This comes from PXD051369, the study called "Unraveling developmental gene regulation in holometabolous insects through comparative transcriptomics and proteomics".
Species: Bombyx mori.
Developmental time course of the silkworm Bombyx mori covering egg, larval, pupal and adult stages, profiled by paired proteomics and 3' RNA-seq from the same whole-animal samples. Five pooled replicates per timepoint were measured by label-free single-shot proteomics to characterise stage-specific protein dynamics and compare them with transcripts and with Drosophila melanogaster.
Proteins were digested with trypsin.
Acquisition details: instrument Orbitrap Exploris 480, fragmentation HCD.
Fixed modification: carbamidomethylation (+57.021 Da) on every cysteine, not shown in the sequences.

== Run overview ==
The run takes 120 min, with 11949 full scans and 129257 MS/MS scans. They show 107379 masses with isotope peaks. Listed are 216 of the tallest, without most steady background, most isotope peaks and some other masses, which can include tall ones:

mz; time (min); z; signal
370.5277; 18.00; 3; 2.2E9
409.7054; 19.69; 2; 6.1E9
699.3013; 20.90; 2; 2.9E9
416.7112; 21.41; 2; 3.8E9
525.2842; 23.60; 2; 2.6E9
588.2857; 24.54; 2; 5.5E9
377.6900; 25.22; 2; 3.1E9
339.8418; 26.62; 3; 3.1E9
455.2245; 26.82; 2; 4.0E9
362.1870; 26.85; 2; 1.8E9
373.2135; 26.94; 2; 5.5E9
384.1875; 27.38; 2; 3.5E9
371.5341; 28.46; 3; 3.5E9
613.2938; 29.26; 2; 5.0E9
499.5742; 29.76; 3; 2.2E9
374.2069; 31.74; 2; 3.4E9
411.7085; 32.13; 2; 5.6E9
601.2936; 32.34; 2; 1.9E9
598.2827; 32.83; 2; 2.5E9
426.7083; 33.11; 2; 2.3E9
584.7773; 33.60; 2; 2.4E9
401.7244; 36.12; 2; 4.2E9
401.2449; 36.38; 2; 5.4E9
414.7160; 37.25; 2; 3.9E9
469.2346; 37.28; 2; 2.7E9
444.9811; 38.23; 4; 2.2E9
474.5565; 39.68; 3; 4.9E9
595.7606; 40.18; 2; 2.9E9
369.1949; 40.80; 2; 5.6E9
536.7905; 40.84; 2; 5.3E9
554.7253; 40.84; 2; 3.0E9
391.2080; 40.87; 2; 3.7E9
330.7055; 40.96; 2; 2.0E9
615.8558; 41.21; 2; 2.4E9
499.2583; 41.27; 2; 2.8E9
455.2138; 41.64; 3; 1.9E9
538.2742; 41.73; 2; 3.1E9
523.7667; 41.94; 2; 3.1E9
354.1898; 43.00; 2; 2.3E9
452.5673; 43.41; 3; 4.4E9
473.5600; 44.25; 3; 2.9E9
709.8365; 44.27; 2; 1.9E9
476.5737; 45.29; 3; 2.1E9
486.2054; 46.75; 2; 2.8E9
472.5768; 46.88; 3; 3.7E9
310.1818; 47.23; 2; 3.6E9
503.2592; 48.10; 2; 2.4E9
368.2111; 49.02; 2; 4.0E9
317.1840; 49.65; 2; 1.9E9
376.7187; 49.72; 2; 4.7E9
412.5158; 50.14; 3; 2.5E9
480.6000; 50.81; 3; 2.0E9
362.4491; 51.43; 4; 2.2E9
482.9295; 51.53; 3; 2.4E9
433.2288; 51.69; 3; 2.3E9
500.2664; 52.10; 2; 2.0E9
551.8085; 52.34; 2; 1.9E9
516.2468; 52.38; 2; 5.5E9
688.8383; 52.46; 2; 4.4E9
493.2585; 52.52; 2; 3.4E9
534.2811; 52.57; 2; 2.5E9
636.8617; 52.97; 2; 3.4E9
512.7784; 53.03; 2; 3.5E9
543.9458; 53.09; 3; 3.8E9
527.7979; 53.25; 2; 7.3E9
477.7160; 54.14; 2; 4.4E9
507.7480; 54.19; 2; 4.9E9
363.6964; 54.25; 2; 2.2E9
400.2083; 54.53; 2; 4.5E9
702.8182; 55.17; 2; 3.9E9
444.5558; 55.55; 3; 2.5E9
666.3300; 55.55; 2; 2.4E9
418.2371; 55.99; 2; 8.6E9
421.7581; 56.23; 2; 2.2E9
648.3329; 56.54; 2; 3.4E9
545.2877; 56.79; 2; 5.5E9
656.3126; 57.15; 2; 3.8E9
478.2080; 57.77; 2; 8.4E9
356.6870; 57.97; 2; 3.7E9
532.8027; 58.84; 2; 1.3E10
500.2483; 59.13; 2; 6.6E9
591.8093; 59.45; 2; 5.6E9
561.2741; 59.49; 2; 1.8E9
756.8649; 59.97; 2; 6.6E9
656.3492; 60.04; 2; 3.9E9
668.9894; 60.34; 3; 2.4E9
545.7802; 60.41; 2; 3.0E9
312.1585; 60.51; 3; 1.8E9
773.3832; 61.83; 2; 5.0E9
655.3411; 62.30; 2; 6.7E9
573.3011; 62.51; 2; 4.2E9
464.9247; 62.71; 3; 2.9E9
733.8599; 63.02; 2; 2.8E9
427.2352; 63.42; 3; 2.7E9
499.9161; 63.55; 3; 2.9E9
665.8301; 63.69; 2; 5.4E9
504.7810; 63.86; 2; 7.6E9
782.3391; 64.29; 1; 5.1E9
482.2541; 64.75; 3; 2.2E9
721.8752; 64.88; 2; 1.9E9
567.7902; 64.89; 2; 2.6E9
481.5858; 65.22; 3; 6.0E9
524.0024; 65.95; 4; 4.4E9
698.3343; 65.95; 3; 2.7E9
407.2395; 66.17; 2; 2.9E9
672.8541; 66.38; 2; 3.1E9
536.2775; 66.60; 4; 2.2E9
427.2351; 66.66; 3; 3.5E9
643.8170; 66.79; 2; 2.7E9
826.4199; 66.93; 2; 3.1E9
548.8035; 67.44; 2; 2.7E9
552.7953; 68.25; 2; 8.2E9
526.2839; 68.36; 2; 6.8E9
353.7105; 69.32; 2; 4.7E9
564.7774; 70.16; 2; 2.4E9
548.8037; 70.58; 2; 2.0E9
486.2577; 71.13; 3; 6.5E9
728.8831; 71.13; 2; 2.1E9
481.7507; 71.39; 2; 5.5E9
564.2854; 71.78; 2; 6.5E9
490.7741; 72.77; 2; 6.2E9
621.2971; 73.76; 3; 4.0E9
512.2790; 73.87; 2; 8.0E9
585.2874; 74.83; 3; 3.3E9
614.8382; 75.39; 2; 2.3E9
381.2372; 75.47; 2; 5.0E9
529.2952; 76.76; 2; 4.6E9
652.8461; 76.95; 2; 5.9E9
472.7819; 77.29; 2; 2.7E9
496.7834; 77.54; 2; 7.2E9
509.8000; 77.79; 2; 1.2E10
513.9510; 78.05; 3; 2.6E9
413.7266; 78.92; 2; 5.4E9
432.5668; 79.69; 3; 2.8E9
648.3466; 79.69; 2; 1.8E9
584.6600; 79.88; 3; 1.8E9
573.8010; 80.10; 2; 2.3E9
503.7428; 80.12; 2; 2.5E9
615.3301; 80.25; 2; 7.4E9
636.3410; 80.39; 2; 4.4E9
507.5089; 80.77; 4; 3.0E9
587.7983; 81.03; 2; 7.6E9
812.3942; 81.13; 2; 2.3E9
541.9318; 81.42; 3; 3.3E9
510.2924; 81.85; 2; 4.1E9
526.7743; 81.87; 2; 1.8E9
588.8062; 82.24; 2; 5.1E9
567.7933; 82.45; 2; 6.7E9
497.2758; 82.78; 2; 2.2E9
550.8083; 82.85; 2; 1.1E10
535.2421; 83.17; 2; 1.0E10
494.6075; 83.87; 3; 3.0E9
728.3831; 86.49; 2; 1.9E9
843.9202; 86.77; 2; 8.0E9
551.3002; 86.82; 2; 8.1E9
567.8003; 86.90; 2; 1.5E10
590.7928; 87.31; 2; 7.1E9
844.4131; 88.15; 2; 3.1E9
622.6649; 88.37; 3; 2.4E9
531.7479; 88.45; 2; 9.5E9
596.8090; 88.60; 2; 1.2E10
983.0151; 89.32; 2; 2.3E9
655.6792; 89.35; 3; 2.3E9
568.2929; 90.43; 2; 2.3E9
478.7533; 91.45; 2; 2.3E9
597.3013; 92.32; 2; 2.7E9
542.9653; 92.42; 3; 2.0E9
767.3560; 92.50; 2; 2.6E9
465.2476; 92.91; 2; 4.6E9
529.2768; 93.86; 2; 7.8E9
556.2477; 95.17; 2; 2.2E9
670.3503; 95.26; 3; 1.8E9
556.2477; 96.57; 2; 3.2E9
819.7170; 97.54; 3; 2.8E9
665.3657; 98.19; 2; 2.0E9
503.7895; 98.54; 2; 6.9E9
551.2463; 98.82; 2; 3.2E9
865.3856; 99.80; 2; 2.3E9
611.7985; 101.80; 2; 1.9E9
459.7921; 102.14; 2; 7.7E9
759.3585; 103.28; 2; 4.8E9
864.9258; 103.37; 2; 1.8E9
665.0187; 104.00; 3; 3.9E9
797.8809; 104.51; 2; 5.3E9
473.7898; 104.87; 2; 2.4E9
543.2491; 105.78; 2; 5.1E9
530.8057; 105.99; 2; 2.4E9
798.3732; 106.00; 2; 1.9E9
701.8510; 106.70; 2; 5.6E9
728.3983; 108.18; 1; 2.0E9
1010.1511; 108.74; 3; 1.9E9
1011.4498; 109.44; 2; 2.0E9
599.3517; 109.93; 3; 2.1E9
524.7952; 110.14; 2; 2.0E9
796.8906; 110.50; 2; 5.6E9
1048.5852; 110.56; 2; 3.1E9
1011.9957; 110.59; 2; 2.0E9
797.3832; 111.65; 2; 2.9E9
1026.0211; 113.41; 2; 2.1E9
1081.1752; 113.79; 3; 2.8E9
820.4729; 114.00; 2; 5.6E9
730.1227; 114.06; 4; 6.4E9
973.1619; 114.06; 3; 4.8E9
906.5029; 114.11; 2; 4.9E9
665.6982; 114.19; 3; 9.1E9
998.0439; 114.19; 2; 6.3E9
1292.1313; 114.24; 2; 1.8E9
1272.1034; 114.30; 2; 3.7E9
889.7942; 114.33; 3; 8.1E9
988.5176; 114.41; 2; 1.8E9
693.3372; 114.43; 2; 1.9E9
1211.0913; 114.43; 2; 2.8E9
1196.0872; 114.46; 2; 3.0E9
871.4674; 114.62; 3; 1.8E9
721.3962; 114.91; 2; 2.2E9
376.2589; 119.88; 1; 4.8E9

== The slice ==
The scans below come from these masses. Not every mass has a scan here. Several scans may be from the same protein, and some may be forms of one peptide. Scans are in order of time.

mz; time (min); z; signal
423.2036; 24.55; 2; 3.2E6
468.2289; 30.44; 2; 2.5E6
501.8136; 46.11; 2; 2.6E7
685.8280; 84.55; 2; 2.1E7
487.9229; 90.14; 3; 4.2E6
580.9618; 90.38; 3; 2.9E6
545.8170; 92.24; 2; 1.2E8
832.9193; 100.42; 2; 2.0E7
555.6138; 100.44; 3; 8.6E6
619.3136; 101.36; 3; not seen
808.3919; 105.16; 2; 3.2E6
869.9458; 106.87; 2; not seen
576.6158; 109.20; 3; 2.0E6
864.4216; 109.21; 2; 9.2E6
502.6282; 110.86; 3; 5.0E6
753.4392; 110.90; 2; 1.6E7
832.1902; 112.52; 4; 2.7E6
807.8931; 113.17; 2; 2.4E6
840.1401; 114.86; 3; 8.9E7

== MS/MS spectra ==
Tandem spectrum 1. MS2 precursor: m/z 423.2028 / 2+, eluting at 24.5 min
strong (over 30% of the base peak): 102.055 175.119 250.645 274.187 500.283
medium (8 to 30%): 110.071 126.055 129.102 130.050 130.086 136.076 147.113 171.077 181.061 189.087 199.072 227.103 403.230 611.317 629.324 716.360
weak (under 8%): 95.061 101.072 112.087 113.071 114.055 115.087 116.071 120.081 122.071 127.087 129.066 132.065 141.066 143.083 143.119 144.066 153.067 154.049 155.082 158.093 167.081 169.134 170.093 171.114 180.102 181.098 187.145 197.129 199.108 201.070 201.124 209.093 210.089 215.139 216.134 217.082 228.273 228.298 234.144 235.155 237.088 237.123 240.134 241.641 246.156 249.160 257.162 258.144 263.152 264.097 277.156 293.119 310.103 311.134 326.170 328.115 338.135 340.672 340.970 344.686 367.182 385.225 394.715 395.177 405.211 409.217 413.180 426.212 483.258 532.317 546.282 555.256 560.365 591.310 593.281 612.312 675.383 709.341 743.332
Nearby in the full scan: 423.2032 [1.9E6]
Top candidate: ESEPEVR [99%]
Protein: TOG domain-containing protein (A0A8R2M1S6)
Fragment annotation:
175.12 → y1
274.19 → y2
403.23 → y3
500.28 → y4
250.65 → y4^2
629.32 → y5
716.36 → y6
217.08 → b2
158.09 → y1-NH3
257.16 → y2-NH3
483.26 → y4-NH3
241.64 → y4-H2O^2
611.32 → y5-H2O
199.07 → b2-H2O
328.12 → b3-H2O
102.06 → a1
189.09 → a2
199.11 → internal EP-CO
209.09 → internal EP-H2O
227.10 → internal EP
326.17 → internal PEV
112.09 → Imm-R-NH3

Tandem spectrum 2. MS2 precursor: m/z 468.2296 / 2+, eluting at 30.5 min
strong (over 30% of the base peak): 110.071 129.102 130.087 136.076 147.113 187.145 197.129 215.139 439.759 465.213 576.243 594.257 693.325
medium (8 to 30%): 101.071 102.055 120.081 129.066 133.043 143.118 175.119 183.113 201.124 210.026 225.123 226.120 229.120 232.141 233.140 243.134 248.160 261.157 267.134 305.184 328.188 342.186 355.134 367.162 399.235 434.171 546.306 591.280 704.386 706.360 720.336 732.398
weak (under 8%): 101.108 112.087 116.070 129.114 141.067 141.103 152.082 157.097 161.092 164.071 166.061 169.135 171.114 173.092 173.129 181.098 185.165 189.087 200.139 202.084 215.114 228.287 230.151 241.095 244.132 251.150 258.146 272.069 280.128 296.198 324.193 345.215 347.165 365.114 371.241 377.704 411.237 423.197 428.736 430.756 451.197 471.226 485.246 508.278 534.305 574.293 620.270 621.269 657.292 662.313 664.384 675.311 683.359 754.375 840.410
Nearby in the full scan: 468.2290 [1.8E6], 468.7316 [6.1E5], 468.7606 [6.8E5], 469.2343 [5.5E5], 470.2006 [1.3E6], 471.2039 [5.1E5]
Top candidate: ELVECGTK [99%]
Protein: TOG domain-containing protein (A0A8R2M1S6)
Fragment annotation:
147.11 → y1
248.16 → y2
305.18 → y3
465.21 → y4
594.26 → y5
693.33 → y6
347.17 → y6^2
243.13 → b2
129.10 → y1-H2O
130.09 → y1-NH3
230.15 → y2-H2O
576.24 → y5-H2O
675.31 → y6-H2O
225.12 → b2-H2O
324.19 → b3-H2O
102.06 → a1
215.14 → a2
101.11 → Imm-K
133.04 → Imm-C(cam)

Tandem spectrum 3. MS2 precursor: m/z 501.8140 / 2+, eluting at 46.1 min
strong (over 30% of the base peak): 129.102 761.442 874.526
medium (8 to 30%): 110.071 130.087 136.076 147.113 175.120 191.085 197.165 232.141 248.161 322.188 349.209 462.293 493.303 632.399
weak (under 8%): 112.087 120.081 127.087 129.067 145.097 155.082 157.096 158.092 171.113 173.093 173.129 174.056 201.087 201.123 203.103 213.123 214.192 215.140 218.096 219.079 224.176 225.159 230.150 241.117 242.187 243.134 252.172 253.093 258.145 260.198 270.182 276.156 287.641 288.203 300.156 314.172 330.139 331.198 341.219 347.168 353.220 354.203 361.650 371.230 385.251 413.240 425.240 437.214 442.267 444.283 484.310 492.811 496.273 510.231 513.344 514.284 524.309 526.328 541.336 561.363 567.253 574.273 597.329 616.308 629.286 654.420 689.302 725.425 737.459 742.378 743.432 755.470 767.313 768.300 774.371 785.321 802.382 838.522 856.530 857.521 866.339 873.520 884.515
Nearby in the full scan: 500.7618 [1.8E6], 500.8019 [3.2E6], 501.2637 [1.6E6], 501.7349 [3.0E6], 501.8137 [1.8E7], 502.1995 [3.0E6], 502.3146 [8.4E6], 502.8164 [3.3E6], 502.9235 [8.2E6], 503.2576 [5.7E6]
Top candidate: KLEAVLTTK [99%]
Protein: TOG domain-containing protein (A0A8R2M1S6)
Fragment annotation:
147.11 → y1
248.16 → y2
349.21 → y3
462.29 → y4
561.36 → y5
632.40 → y6
761.44 → y7
874.53 → y8
242.19 → b2
371.23 → b3
442.27 → b4
541.34 → b5
654.42 → b6
755.47 → b7
129.10 → y1-H2O
130.09 → y1-NH3
230.15 → y2-H2O
331.20 → y3-H2O
444.28 → y4-H2O
743.43 → y7-H2O
224.18 → b2-H2O
225.16 → b2-NH3
353.22 → b3-H2O
354.20 → b3-NH3
425.24 → b4-NH3
213.12 → b4-NH3^2
524.31 → b5-NH3
737.46 → b7-H2O
214.19 → a2
513.34 → a5
492.81 → p-H2O^2
493.30 → p-NH3^2
171.11 → internal AV
173.09 → internal EA-CO
201.09 → internal EA
203.10 → internal TT
215.14 → internal LT
243.13 → internal LE
300.16 → internal EAV
314.17 → internal LEA
413.24 → internal LEAV

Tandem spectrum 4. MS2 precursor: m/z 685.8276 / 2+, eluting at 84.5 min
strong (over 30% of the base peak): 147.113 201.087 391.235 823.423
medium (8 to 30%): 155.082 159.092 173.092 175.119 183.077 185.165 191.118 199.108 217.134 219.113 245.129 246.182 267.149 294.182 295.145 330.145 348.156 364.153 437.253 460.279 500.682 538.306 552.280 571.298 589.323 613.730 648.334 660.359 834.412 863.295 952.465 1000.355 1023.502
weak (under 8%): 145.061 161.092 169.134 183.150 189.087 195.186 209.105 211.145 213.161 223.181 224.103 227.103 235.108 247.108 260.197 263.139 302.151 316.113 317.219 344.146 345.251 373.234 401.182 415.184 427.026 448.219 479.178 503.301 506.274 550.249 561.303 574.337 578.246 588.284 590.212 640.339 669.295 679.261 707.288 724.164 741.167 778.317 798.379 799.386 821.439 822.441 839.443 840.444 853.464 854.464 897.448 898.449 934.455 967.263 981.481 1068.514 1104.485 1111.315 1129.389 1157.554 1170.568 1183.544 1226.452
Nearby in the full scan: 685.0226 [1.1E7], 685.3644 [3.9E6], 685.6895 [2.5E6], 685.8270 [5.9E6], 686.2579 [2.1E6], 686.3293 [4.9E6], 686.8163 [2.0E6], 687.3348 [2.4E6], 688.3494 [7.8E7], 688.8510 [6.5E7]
Top candidate: EAFAEYAEDVVK [99%]
Protein: TOG domain-containing protein (A0A8R2M1S6)
Fragment annotation:
147.11 → y1
246.18 → y2
345.25 → y3
460.28 → y4
589.32 → y5
660.36 → y6
823.42 → y7
952.47 → y8
1023.50 → y9
1170.57 → y10
201.09 → b2
348.16 → b3
934.46 → y8-H2O
183.08 → b2-H2O
330.15 → b3-H2O
401.18 → b4-H2O
173.09 → a2
316.11 → internal AED
344.15 → internal EDV
364.15 → internal AEY
415.18 → internal AEDV
479.18 → internal YAED

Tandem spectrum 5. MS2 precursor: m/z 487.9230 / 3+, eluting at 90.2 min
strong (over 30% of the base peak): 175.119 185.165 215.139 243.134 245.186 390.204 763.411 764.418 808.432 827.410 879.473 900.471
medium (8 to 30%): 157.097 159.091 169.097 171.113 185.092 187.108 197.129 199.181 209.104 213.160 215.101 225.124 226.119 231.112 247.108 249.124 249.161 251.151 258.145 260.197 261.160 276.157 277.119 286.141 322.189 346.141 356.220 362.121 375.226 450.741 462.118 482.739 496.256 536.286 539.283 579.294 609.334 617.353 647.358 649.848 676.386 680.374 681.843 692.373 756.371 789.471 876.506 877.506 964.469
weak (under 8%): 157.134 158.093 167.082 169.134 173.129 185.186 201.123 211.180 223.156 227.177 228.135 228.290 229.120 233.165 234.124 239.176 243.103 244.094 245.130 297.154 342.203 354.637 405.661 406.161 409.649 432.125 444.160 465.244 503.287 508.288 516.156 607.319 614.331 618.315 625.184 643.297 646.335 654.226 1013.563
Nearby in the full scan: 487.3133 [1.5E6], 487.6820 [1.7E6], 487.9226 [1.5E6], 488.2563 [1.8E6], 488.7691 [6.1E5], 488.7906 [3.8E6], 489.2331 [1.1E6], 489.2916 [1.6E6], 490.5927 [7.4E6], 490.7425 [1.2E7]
Top candidate: VADVLHALM(ox)SAYR [99%]
Protein: TOG domain-containing protein (A0A8R2M1S6)
Fragment annotation:
175.12 → y1
496.26 → y4
643.30 → y5
756.37 → y6
827.41 → y7
964.47 → y8
482.74 → y8^2
539.28 → y9^2
646.34 → y11^2
681.84 → y12^2
171.11 → b2
286.14 → b3
158.09 → y1-NH3
579.29 → y5-CH4SO
692.37 → y6-CH4SO
763.41 → y7-CH4SO
900.47 → y8-CH4SO
450.74 → y8-CH4SO^2
614.33 → y11-CH4SO^2
649.85 → y12-CH4SO^2
258.15 → a3

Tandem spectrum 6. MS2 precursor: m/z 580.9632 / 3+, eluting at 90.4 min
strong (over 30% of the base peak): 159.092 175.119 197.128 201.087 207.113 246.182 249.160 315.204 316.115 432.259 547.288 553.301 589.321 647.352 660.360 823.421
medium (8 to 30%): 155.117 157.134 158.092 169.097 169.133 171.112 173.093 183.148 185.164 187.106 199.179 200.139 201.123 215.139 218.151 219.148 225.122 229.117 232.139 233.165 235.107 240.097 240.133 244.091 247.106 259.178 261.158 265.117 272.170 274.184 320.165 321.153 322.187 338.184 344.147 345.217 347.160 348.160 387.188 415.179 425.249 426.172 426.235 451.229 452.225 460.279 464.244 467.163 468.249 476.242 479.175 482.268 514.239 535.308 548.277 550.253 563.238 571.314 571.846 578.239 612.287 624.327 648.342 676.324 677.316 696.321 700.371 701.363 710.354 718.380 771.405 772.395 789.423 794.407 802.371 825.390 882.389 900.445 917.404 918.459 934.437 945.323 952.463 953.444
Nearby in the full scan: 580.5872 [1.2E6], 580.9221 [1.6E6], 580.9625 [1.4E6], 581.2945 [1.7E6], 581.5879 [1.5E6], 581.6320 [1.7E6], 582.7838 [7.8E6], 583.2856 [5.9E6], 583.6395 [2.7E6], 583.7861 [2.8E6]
Against scan 4, this peptide measures about 370.23 Da heavier. Recurring here: scan 4's y2, y4, y5, y6, y7 and y8. Moved by the same mass: that scan's b2 to 571.31 (b5 here), b3 to 718.38 (b6 here).
Top candidate: ELKEAFAEYAEDVVK [99%]
Protein: TOG domain-containing protein (A0A8R2M1S6)
Fragment annotation:
246.18 → y2
460.28 → y4
589.32 → y5
660.36 → y6
823.42 → y7
952.46 → y8
571.31 → b5
718.38 → b6
789.42 → b7
918.46 → b8
677.32 → y12-NH3^2
225.12 → b2-H2O
482.27 → b4-H2O
553.30 → b5-H2O
700.37 → b6-H2O
771.41 → b7-H2O
772.40 → b7-NH3
900.45 → b8-H2O
215.14 → a2
316.12 → internal AED
344.15 → internal EDV

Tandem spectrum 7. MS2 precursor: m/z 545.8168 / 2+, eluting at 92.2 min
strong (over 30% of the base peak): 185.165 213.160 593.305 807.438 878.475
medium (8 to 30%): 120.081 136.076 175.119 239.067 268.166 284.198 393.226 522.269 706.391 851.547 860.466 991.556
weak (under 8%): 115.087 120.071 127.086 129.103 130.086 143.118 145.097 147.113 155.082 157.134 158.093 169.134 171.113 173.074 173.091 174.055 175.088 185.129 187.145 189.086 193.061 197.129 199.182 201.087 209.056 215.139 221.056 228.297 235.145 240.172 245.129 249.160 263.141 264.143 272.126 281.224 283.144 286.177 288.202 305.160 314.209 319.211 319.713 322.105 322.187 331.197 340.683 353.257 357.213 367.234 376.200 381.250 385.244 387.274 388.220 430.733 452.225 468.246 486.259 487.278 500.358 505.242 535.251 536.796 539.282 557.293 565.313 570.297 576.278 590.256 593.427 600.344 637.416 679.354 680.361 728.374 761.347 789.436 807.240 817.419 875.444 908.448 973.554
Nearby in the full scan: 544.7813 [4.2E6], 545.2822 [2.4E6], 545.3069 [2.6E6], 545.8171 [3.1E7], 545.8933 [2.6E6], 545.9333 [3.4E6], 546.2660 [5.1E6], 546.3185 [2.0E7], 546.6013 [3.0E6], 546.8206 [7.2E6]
Top candidate: VLATLAEAFR [99%]
Protein: TOG domain-containing protein (A0A8R2M1S6)
Fragment annotation:
175.12 → y1
322.19 → y2
393.23 → y3
522.27 → y4
593.31 → y5
706.39 → y6
807.44 → y7
878.48 → y8
991.56 → y9
213.16 → b2
284.20 → b3
385.24 → b4
158.09 → y1-NH3
305.16 → y2-NH3
376.20 → y3-NH3
505.24 → y4-NH3
576.28 → y5-NH3
860.47 → y8-H2O
430.73 → y8-H2O^2
973.55 → y9-H2O
487.28 → y9-H2O^2
367.23 → b4-H2O
185.17 → a2
145.10 → internal AT-CO
155.08 → internal AT-H2O
157.13 → internal LA-CO
173.09 → internal AT
185.13 → internal LA
187.15 → internal TL-CO
197.13 → internal TL-H2O
201.09 → internal AE
215.14 → internal TL
268.17 → internal LAT-H2O
272.13 → internal AEA
286.18 → internal LAT
357.21 → internal ATLA
120.08 → Imm-F

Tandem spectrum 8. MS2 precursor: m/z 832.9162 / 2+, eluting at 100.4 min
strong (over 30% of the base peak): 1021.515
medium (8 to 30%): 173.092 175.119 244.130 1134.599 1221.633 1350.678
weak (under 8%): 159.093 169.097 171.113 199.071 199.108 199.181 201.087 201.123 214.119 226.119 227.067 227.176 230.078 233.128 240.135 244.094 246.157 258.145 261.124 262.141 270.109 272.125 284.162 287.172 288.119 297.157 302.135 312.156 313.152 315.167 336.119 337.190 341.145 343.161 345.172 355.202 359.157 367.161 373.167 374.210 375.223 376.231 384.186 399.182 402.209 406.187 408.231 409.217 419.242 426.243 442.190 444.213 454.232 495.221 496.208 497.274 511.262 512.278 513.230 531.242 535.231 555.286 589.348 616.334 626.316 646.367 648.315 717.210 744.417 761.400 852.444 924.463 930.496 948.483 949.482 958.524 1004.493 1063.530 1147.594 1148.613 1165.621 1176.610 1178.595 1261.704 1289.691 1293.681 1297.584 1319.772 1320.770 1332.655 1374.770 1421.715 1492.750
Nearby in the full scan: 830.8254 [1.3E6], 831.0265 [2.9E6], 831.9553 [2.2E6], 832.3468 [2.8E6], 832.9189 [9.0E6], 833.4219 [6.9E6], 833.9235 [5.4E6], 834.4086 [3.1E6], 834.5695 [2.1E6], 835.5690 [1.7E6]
Top candidate: TAAAESLPYLLECAR [99%]
Protein: TOG domain-containing protein (A0A8R2M1S6)
Fragment annotation:
175.12 → y1
246.16 → y2
406.19 → y3
535.23 → y4
648.32 → y5
761.40 → y6
924.46 → y7
1021.52 → y8
511.26 → y8^2
1134.60 → y9
1221.63 → y10
1350.68 → y11
1421.72 → y12
1492.75 → y13
173.09 → b2
244.13 → b3
315.17 → b4
444.21 → b5
531.24 → b6
1004.49 → y8-NH3
1332.66 → y11-H2O
226.12 → b3-H2O
297.16 → b4-H2O
513.23 → b6-H2O
626.32 → b7-H2O
287.17 → a4
199.18 → internal LL-CO
201.09 → internal AE
201.12 → internal SL
214.12 → internal AAA
227.18 → internal LL
233.13 → internal PY-CO
261.12 → internal PY
270.11 → internal AES-H2O
272.13 → internal AAE
288.12 → internal AES
343.16 → internal AAAE
359.16 → internal AAES
374.21 → internal LPY
616.33 → internal PYLLE

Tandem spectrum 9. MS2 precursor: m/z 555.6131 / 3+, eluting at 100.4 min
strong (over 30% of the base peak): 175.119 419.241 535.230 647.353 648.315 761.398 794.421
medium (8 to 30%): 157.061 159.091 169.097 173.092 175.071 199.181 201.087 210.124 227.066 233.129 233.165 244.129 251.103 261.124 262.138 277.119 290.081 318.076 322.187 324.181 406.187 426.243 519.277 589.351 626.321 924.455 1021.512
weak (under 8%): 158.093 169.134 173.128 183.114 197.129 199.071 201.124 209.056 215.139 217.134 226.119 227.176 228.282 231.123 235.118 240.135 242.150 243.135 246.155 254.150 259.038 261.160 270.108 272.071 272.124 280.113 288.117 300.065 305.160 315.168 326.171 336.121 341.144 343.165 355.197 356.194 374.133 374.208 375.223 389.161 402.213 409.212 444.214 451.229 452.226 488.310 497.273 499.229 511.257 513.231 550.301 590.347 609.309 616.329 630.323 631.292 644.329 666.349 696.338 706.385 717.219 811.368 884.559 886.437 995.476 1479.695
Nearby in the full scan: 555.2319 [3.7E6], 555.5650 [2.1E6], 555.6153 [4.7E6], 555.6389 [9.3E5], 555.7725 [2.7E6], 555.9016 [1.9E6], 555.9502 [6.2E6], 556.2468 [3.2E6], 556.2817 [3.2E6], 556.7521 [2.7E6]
The same neutral mass as scan 8, at another charge and at about the same time. Recurring here: scan 8's y2, y3, y4, y5, y6, y7, y8 and y8^2.
Top candidate: TAAAESLPYLLECAR [99%]
Protein: TOG domain-containing protein (A0A8R2M1S6)
Fragment annotation:
175.12 → y1
246.16 → y2
406.19 → y3
535.23 → y4
648.32 → y5
761.40 → y6
924.46 → y7
1021.51 → y8
511.26 → y8^2
173.09 → b2
244.13 → b3
315.17 → b4
444.21 → b5
644.33 → b7
158.09 → y1-NH3
389.16 → y3-NH3
631.29 → y5-NH3
226.12 → b3-H2O
513.23 → b6-H2O
626.32 → b7-H2O
886.44 → b9-H2O
616.33 → a7
270.11 → internal AES-H2O
272.12 → internal AAE
288.12 → internal AES
374.21 → internal LPY

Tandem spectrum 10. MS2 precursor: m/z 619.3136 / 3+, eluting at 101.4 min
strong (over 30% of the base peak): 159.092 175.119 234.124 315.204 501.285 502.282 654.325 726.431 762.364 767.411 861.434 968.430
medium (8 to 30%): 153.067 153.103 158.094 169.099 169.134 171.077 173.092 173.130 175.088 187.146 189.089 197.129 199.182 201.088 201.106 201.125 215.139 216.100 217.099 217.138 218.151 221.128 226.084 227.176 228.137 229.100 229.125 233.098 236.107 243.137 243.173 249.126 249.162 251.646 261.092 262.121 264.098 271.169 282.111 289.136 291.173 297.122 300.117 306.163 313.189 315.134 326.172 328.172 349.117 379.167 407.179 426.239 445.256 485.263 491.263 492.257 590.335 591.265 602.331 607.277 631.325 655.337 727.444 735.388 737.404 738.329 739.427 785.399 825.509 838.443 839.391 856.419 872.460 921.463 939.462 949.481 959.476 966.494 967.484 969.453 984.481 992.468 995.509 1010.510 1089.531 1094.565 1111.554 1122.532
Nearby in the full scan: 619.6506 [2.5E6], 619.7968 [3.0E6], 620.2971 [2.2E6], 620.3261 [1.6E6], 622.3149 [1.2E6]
Top candidate: KFSQYLPMVMEPVMR [99%]
Protein: TOG domain-containing protein (A0A8R2M1S6)
Fragment annotation:
175.12 → y1
306.16 → y2
502.28 → y4
251.65 → y4^2
631.33 → y5
762.36 → y6
861.43 → y7
992.47 → y8
1089.53 → y9
491.26 → b4
654.33 → b5
767.41 → b6
995.51 → b8
1094.57 → b9
158.09 → y1-NH3
289.14 → y2-NH3
485.26 → y4-NH3
326.17 → internal EPV
328.17 → internal PMV

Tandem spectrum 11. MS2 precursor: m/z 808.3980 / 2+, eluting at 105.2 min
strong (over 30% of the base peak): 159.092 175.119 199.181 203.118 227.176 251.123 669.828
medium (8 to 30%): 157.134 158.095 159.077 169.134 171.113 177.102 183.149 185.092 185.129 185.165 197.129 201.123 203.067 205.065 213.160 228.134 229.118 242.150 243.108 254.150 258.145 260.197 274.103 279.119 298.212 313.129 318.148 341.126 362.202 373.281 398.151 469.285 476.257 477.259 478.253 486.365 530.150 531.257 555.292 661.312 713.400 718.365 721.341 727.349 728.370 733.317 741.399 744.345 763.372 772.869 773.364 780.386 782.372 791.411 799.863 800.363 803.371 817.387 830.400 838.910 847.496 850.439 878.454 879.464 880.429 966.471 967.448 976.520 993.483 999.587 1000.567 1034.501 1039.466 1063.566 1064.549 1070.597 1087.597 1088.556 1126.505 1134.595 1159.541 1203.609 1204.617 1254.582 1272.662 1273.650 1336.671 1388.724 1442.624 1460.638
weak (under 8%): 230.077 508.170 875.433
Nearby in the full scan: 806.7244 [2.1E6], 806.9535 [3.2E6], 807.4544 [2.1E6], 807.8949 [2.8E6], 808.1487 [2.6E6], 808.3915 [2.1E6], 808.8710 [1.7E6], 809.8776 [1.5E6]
Top candidate: FMSDASEVM(ox)DLLLK at M+1 [85%]; something else [15%]
Protein: TOG domain-containing protein (A0A8R2M1S6)
Fragment annotation:
260.20 → y2
373.28 → y3
486.37 → y4
847.50 → y7
976.52 → y8
1063.57 → y9
1134.60 → y10
1336.67 → y12
279.12 → b2
1272.66 → y12-CH4SO
251.12 → a2

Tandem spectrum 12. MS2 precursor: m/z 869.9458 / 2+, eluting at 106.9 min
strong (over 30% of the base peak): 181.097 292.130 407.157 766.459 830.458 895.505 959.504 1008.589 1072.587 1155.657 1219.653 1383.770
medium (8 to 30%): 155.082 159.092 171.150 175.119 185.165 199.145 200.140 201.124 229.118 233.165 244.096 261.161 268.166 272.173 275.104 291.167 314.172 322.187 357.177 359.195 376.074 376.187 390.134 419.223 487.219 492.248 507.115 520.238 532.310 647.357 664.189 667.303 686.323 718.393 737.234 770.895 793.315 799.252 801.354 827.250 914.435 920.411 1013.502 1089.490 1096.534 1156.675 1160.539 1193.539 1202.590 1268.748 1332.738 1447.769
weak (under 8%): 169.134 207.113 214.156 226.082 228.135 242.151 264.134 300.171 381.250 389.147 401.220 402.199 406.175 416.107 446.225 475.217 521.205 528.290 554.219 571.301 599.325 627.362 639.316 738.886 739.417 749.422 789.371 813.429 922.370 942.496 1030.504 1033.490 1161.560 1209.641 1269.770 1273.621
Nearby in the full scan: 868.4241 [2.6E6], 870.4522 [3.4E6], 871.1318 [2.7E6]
Top candidate: YQDIFLEPM(ox)LNALR [99%]
Protein: TOG domain-containing protein (A0A8R2M1S6)
Fragment annotation:
175.12 → y1
830.46 → y7
959.50 → y8
1072.59 → y9
1219.65 → y10
1332.74 → y11
1447.77 → y12
292.13 → b2
407.16 → b3
520.24 → b4
667.30 → b5
766.46 → y7-CH4SO
813.43 → y7-NH3
895.51 → y8-CH4SO
1008.59 → y9-CH4SO
1155.66 → y10-CH4SO
1268.75 → y11-CH4SO
1383.77 → y12-CH4SO
275.10 → b2-NH3
389.15 → b3-H2O
390.13 → b3-NH3
264.13 → a2
492.25 → a4
639.32 → a5
357.18 → internal QDI
376.19 → internal DIF

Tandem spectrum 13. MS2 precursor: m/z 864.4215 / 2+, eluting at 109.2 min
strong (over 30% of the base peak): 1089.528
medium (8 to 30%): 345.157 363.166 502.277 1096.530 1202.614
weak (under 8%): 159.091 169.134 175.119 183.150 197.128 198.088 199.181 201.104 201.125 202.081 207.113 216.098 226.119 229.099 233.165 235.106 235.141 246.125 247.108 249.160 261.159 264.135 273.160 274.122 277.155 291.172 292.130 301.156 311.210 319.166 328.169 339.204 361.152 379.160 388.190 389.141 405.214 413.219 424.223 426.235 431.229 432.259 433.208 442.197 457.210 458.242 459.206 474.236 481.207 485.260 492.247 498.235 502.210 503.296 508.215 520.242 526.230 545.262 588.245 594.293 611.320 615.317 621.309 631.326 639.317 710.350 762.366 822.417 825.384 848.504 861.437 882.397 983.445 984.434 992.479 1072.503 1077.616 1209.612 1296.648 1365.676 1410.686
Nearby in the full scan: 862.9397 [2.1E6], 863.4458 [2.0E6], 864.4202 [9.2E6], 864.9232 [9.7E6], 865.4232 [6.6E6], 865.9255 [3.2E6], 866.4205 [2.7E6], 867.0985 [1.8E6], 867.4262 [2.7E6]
Against scan 10, this peptide measures about 128.09 Da lighter. Recurring here: that scan's y1, y4, y5, y6, y7, y8 and y9. Moved by the same mass: that scan's b4 to 363.17 (b3 here), b5 to 526.23 (b4 here), b6 to 639.32 (b5 here).
Top candidate: FSQYLPMVMEPVMR [99%]
Protein: TOG domain-containing protein (A0A8R2M1S6)
Fragment annotation:
175.12 → y1
502.28 → y4
631.33 → y5
762.37 → y6
861.44 → y7
992.48 → y8
1089.53 → y9
545.26 → y9^2
1202.61 → y10
1365.68 → y11
235.11 → b2
363.17 → b3
526.23 → b4
639.32 → b5
485.26 → y4-NH3
1072.50 → y9-NH3
345.16 → b3-H2O
508.22 → b4-H2O
621.31 → b5-H2O
207.11 → a2
498.24 → a4
611.32 → a5
169.13 → internal PV-CO
197.13 → internal PV
198.09 → internal SQ-H2O
216.10 → internal SQ
229.10 → internal PM
249.16 → internal YL-CO
264.14 → internal QY-CO
277.16 → internal YL
292.13 → internal QY
328.17 → internal PMV
361.15 → internal SQY-H2O
379.16 → internal SQY
405.21 → internal QYL
457.21 → internal VMEP
492.25 → internal SQYL

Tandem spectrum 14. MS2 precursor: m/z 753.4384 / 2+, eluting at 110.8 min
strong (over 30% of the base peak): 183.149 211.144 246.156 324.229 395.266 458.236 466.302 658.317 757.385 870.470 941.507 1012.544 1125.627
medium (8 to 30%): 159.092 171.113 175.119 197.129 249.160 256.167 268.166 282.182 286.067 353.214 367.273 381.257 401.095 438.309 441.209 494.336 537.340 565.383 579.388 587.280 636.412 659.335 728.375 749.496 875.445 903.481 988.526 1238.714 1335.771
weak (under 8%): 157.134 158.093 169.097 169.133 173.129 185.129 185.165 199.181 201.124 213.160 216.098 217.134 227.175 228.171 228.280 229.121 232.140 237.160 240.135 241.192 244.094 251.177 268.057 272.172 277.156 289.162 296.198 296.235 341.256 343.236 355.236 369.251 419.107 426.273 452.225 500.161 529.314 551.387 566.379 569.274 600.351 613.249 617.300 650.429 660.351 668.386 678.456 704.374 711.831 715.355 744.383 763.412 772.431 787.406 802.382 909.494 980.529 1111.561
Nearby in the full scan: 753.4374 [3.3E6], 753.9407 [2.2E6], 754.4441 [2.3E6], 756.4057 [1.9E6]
Top candidate: AVPLLAAIVAEPDAR [99%]
Protein: TOG domain-containing protein (A0A8R2M1S6)
Fragment annotation:
175.12 → y1
246.16 → y2
458.24 → y4
587.28 → y5
658.32 → y6
757.39 → y7
870.47 → y8
941.51 → y9
1012.54 → y10
1125.63 → y11
1238.71 → y12
1335.77 → y13
668.39 → y13^2
171.11 → b2
268.17 → b3
494.34 → b5
636.41 → b7
749.50 → b8
158.09 → y1-NH3
441.21 → y4-NH3
569.27 → y5-H2O
157.13 → internal LA-CO
169.13 → internal VP-CO
183.15 → internal PL-CO
185.13 → internal LA
185.17 → internal IV-CO
197.13 → internal VP
199.18 → internal LL-CO
211.14 → internal PL
213.16 → internal IV
227.18 → internal LL
256.17 → internal LAA
324.23 → internal PLL
355.24 → internal AAIV
369.25 → internal LLAA
395.27 → internal PLLA
466.30 → internal PLLAA
579.39 → internal PLLAAI

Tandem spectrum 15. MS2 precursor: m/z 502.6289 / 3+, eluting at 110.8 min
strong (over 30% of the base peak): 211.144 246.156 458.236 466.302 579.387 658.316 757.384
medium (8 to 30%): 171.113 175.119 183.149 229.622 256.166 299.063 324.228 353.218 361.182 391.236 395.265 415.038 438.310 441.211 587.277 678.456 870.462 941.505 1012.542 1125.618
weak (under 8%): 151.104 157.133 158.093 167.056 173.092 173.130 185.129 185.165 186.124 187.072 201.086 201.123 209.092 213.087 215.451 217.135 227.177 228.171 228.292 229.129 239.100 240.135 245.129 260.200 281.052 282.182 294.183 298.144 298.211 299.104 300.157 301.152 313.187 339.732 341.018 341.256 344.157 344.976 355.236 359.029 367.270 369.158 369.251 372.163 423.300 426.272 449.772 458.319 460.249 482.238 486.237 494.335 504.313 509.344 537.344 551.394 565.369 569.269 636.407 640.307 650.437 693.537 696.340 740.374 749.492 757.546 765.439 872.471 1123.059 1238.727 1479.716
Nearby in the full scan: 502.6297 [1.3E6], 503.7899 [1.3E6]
The same neutral mass as scan 14, at another charge and at about the same time. The peaks in common include that scan's y4, y5, y6, y7, y8, y9, y10 and y11.
Top candidate: AVPLLAAIVAEPDAR [99%]
Protein: TOG domain-containing protein (A0A8R2M1S6)
Fragment annotation:
175.12 → y1
246.16 → y2
361.18 → y3
458.24 → y4
229.62 → y4^2
587.28 → y5
658.32 → y6
757.38 → y7
870.46 → y8
941.51 → y9
1012.54 → y10
1125.62 → y11
171.11 → b2
494.34 → b5
565.37 → b6
636.41 → b7
749.49 → b8
158.09 → y1-NH3
229.13 → y2-NH3
344.16 → y3-NH3
441.21 → y4-NH3
569.27 → y5-H2O
640.31 → y6-H2O
157.13 → internal LA-CO
173.09 → internal AE-CO
183.15 → internal PL-CO
185.13 → internal LA
187.07 → internal DA
201.09 → internal AE
211.14 → internal PL
213.09 → internal PD
227.18 → internal LL
256.17 → internal LAA
298.21 → internal LLA
300.16 → internal VAE
324.23 → internal PLL
355.24 → internal AAIV
369.25 → internal LLAA
395.27 → internal PLLA
423.30 → internal VPLL
466.30 → internal PLLAA
579.39 → internal PLLAAI

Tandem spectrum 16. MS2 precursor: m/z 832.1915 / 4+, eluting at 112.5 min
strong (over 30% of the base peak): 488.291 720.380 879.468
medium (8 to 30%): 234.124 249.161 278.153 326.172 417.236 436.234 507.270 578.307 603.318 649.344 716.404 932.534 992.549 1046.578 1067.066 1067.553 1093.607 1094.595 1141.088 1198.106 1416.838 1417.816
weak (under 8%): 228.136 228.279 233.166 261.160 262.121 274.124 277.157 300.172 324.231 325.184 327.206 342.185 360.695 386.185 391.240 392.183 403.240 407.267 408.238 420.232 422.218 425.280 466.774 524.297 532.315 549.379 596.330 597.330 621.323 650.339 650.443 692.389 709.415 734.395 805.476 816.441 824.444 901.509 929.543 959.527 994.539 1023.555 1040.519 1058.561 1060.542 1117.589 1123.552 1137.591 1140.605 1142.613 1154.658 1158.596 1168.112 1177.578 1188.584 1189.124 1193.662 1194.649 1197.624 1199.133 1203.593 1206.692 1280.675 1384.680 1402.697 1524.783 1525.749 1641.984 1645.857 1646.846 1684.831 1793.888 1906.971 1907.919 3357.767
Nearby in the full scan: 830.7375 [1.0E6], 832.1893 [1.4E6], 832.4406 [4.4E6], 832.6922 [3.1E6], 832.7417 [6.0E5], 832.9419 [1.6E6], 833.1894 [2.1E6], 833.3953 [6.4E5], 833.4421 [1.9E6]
Top candidate: VQAHAAAALVNFSEDCPKPILTLYLDPLMK [99%]
Protein: TOG domain-containing protein (A0A8R2M1S6)
Fragment annotation:
278.15 → y2
391.24 → y3
488.29 → y4
603.32 → y5
716.40 → y6
879.47 → y7
992.55 → y8
1093.61 → y9
1206.69 → y10
1416.84 → y12
1641.98 → y14
901.51 → y15^2
1023.56 → y17^2
1067.07 → y18^2
1140.61 → y19^2
1197.62 → y20^2
228.14 → b2
436.23 → b4
507.27 → b5
578.31 → b6
649.34 → b7
720.38 → b8
360.70 → b8^2
417.24 → b9^2
932.53 → b10
466.77 → b10^2
1046.58 → b11
1193.66 → b12
597.33 → b12^2
1280.68 → b13
1060.54 → b20^2
816.44 → b23^3
1524.78 → b28^2
1058.56 → y18-NH3^2
1188.58 → y20-H2O^2
1189.12 → y20-NH3^2
408.24 → b9-H2O^2
1158.60 → b22-H2O^2
692.39 → a8
234.12 → internal NF-CO
249.16 → internal LY-CO
262.12 → internal NF
277.16 → internal LY
324.23 → internal PIL
326.17 → internal LDP
327.21 → internal LVN
342.19 → internal PLM
386.19 → internal CPK
392.18 → internal YLD
425.28 → internal PILT
549.38 → internal PKPIL

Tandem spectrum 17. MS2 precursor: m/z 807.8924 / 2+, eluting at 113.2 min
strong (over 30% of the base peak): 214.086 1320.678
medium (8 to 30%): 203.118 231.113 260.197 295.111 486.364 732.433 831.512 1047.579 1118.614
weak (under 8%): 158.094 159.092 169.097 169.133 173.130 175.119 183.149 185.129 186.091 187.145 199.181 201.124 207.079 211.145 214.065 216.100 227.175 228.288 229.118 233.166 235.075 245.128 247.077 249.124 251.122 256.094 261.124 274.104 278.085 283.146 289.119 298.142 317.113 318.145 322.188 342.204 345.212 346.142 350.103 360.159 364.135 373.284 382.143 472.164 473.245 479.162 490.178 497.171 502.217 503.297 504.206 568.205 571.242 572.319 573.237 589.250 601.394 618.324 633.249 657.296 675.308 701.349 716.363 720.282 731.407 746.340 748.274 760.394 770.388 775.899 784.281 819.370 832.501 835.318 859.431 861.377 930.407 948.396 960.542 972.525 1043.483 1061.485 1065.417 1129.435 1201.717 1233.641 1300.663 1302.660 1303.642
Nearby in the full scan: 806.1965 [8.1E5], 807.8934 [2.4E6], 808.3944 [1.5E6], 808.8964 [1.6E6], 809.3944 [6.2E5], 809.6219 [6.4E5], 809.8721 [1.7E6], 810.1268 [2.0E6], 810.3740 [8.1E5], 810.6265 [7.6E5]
Top candidate: FM(ox)SDASEVMDLLLK [99%]
Protein: TOG domain-containing protein (A0A8R2M1S6)
Fragment annotation:
260.20 → y2
373.28 → y3
486.36 → y4
601.39 → y5
732.43 → y6
831.51 → y7
960.54 → y8
1047.58 → y9
1118.61 → y10
1233.64 → y11
1320.68 → y12
295.11 → b2
382.14 → b3
497.17 → b4
568.21 → b5
784.28 → b7
1129.44 → b10
1302.66 → y12-H2O
1303.64 → y12-NH3
231.11 → b2-CH4SO
318.15 → b3-CH4SO
364.14 → b3-H2O
479.16 → b4-H2O
504.21 → b5-CH4SO
720.28 → b7-CH4SO
1065.42 → b10-CH4SO
256.09 → internal SDA-H2O
274.10 → internal SDA
342.20 → internal DLL
346.14 → internal VMD
350.10 → internal M(ox)SD
360.16 → internal EVM
473.25 → internal MDLL

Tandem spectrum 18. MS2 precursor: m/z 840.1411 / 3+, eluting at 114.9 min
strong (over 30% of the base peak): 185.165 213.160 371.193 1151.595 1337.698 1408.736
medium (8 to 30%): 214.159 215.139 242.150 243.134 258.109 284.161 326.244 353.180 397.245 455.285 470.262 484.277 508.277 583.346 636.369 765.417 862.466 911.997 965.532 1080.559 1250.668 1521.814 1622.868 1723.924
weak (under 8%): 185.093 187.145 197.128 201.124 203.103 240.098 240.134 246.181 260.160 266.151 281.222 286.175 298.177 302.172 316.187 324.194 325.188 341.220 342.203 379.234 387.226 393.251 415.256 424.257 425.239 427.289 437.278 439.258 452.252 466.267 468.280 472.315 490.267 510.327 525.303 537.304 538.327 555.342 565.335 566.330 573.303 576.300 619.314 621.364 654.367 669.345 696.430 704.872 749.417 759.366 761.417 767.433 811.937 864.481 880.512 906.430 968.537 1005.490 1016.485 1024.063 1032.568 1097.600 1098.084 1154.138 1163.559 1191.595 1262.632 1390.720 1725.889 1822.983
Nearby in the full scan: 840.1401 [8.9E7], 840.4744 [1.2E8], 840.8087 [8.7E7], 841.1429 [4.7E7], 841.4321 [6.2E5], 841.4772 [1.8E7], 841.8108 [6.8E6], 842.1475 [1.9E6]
Top candidate: LVLEQIVTTIASVADTVEKDFVK [99%]
Protein: TOG domain-containing protein (A0A8R2M1S6)
Fragment annotation:
246.18 → y2
393.25 → y3
197.13 → y3^2
508.28 → y4
636.37 → y5
765.42 → y6
864.48 → y7
965.53 → y8
1080.56 → y9
1151.60 → y10
576.30 → y10^2
1250.67 → y11
1337.70 → y12
669.35 → y12^2
1408.74 → y13
704.87 → y13^2
1521.81 → y14
761.42 → y14^2
1622.87 → y15
811.94 → y15^2
1723.92 → y16
862.47 → y16^2
1822.98 → y17
912.00 → y17^2
968.54 → y18^2
1032.57 → y19^2
213.16 → b2
326.24 → b3
455.29 → b4
583.35 → b5
696.43 → b6
490.27 → y4-H2O
1390.72 → y13-H2O
1024.06 → y19-NH3^2
437.28 → b4-H2O
565.34 → b5-H2O
185.17 → a2
427.29 → a4
185.09 → internal TT-H2O
187.15 → internal TI-CO
201.12 → internal VT
203.10 → internal TT
215.14 → internal TI
240.10 → internal EQ-H2O
242.15 → internal QI
243.13 → internal LE
258.11 → internal EQ
284.16 → internal VTT-H2O
286.18 → internal TIA
298.18 → internal TTI-H2O
302.17 → internal VTT
316.19 → internal TTI
324.19 → internal VLE-H2O
341.22 → internal QIV
342.20 → internal VLE
353.18 → internal LEQ-H2O
371.19 → internal LEQ
387.23 → internal TTIA
415.26 → internal IVTT
470.26 → internal VLEQ
484.28 → internal LEQI

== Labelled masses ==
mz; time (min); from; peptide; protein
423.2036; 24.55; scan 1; ESEPEVR; TOG domain-containing protein (A0A8R2M1S6)
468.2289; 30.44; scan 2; ELVECGTK; TOG domain-containing protein (A0A8R2M1S6)
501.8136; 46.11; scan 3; KLEAVLTTK; TOG domain-containing protein (A0A8R2M1S6)
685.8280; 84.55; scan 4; EAFAEYAEDVVK; TOG domain-containing protein (A0A8R2M1S6)
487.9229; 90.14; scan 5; VADVLHALM(ox)SAYR; TOG domain-containing protein (A0A8R2M1S6)
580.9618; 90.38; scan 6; ELKEAFAEYAEDVVK; TOG domain-containing protein (A0A8R2M1S6)
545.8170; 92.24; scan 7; VLATLAEAFR; TOG domain-containing protein (A0A8R2M1S6)
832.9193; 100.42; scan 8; TAAAESLPYLLECAR; TOG domain-containing protein (A0A8R2M1S6)
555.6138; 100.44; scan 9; TAAAESLPYLLECAR; TOG domain-containing protein (A0A8R2M1S6)
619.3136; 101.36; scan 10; KFSQYLPMVMEPVMR; TOG domain-containing protein (A0A8R2M1S6)
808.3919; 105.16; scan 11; FMSDASEVM(ox)DLLLK at M+1; TOG domain-containing protein (A0A8R2M1S6)
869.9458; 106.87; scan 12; YQDIFLEPM(ox)LNALR; TOG domain-containing protein (A0A8R2M1S6)
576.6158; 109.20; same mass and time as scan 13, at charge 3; FSQYLPMVMEPVMR; TOG domain-containing protein (A0A8R2M1S6)
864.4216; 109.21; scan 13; FSQYLPMVMEPVMR; TOG domain-containing protein (A0A8R2M1S6)
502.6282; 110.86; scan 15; AVPLLAAIVAEPDAR; TOG domain-containing protein (A0A8R2M1S6)
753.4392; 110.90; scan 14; AVPLLAAIVAEPDAR; TOG domain-containing protein (A0A8R2M1S6)
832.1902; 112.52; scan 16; VQAHAAAALVNFSEDCPKPILTLYLDPLMK; TOG domain-containing protein (A0A8R2M1S6)
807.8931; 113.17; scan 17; FM(ox)SDASEVMDLLLK; TOG domain-containing protein (A0A8R2M1S6)
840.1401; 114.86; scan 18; LVLEQIVTTIASVADTVEKDFVK; TOG domain-containing protein (A0A8R2M1S6)

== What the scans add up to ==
- Scans 1, 2, 3, 4, 5, 6, 7, 8, 9, 10, 11, 12, 13, 14, 15, 16, 17 and 18: 15 peptides of TOG domain-containing protein (A0A8R2M1S6). These scans cover residues 457-495, 498-528, 572-585, 617-631, 690-704, 720-734, 842-854, 902-922, 947-961 and 1036-1045 of its 1094 residues.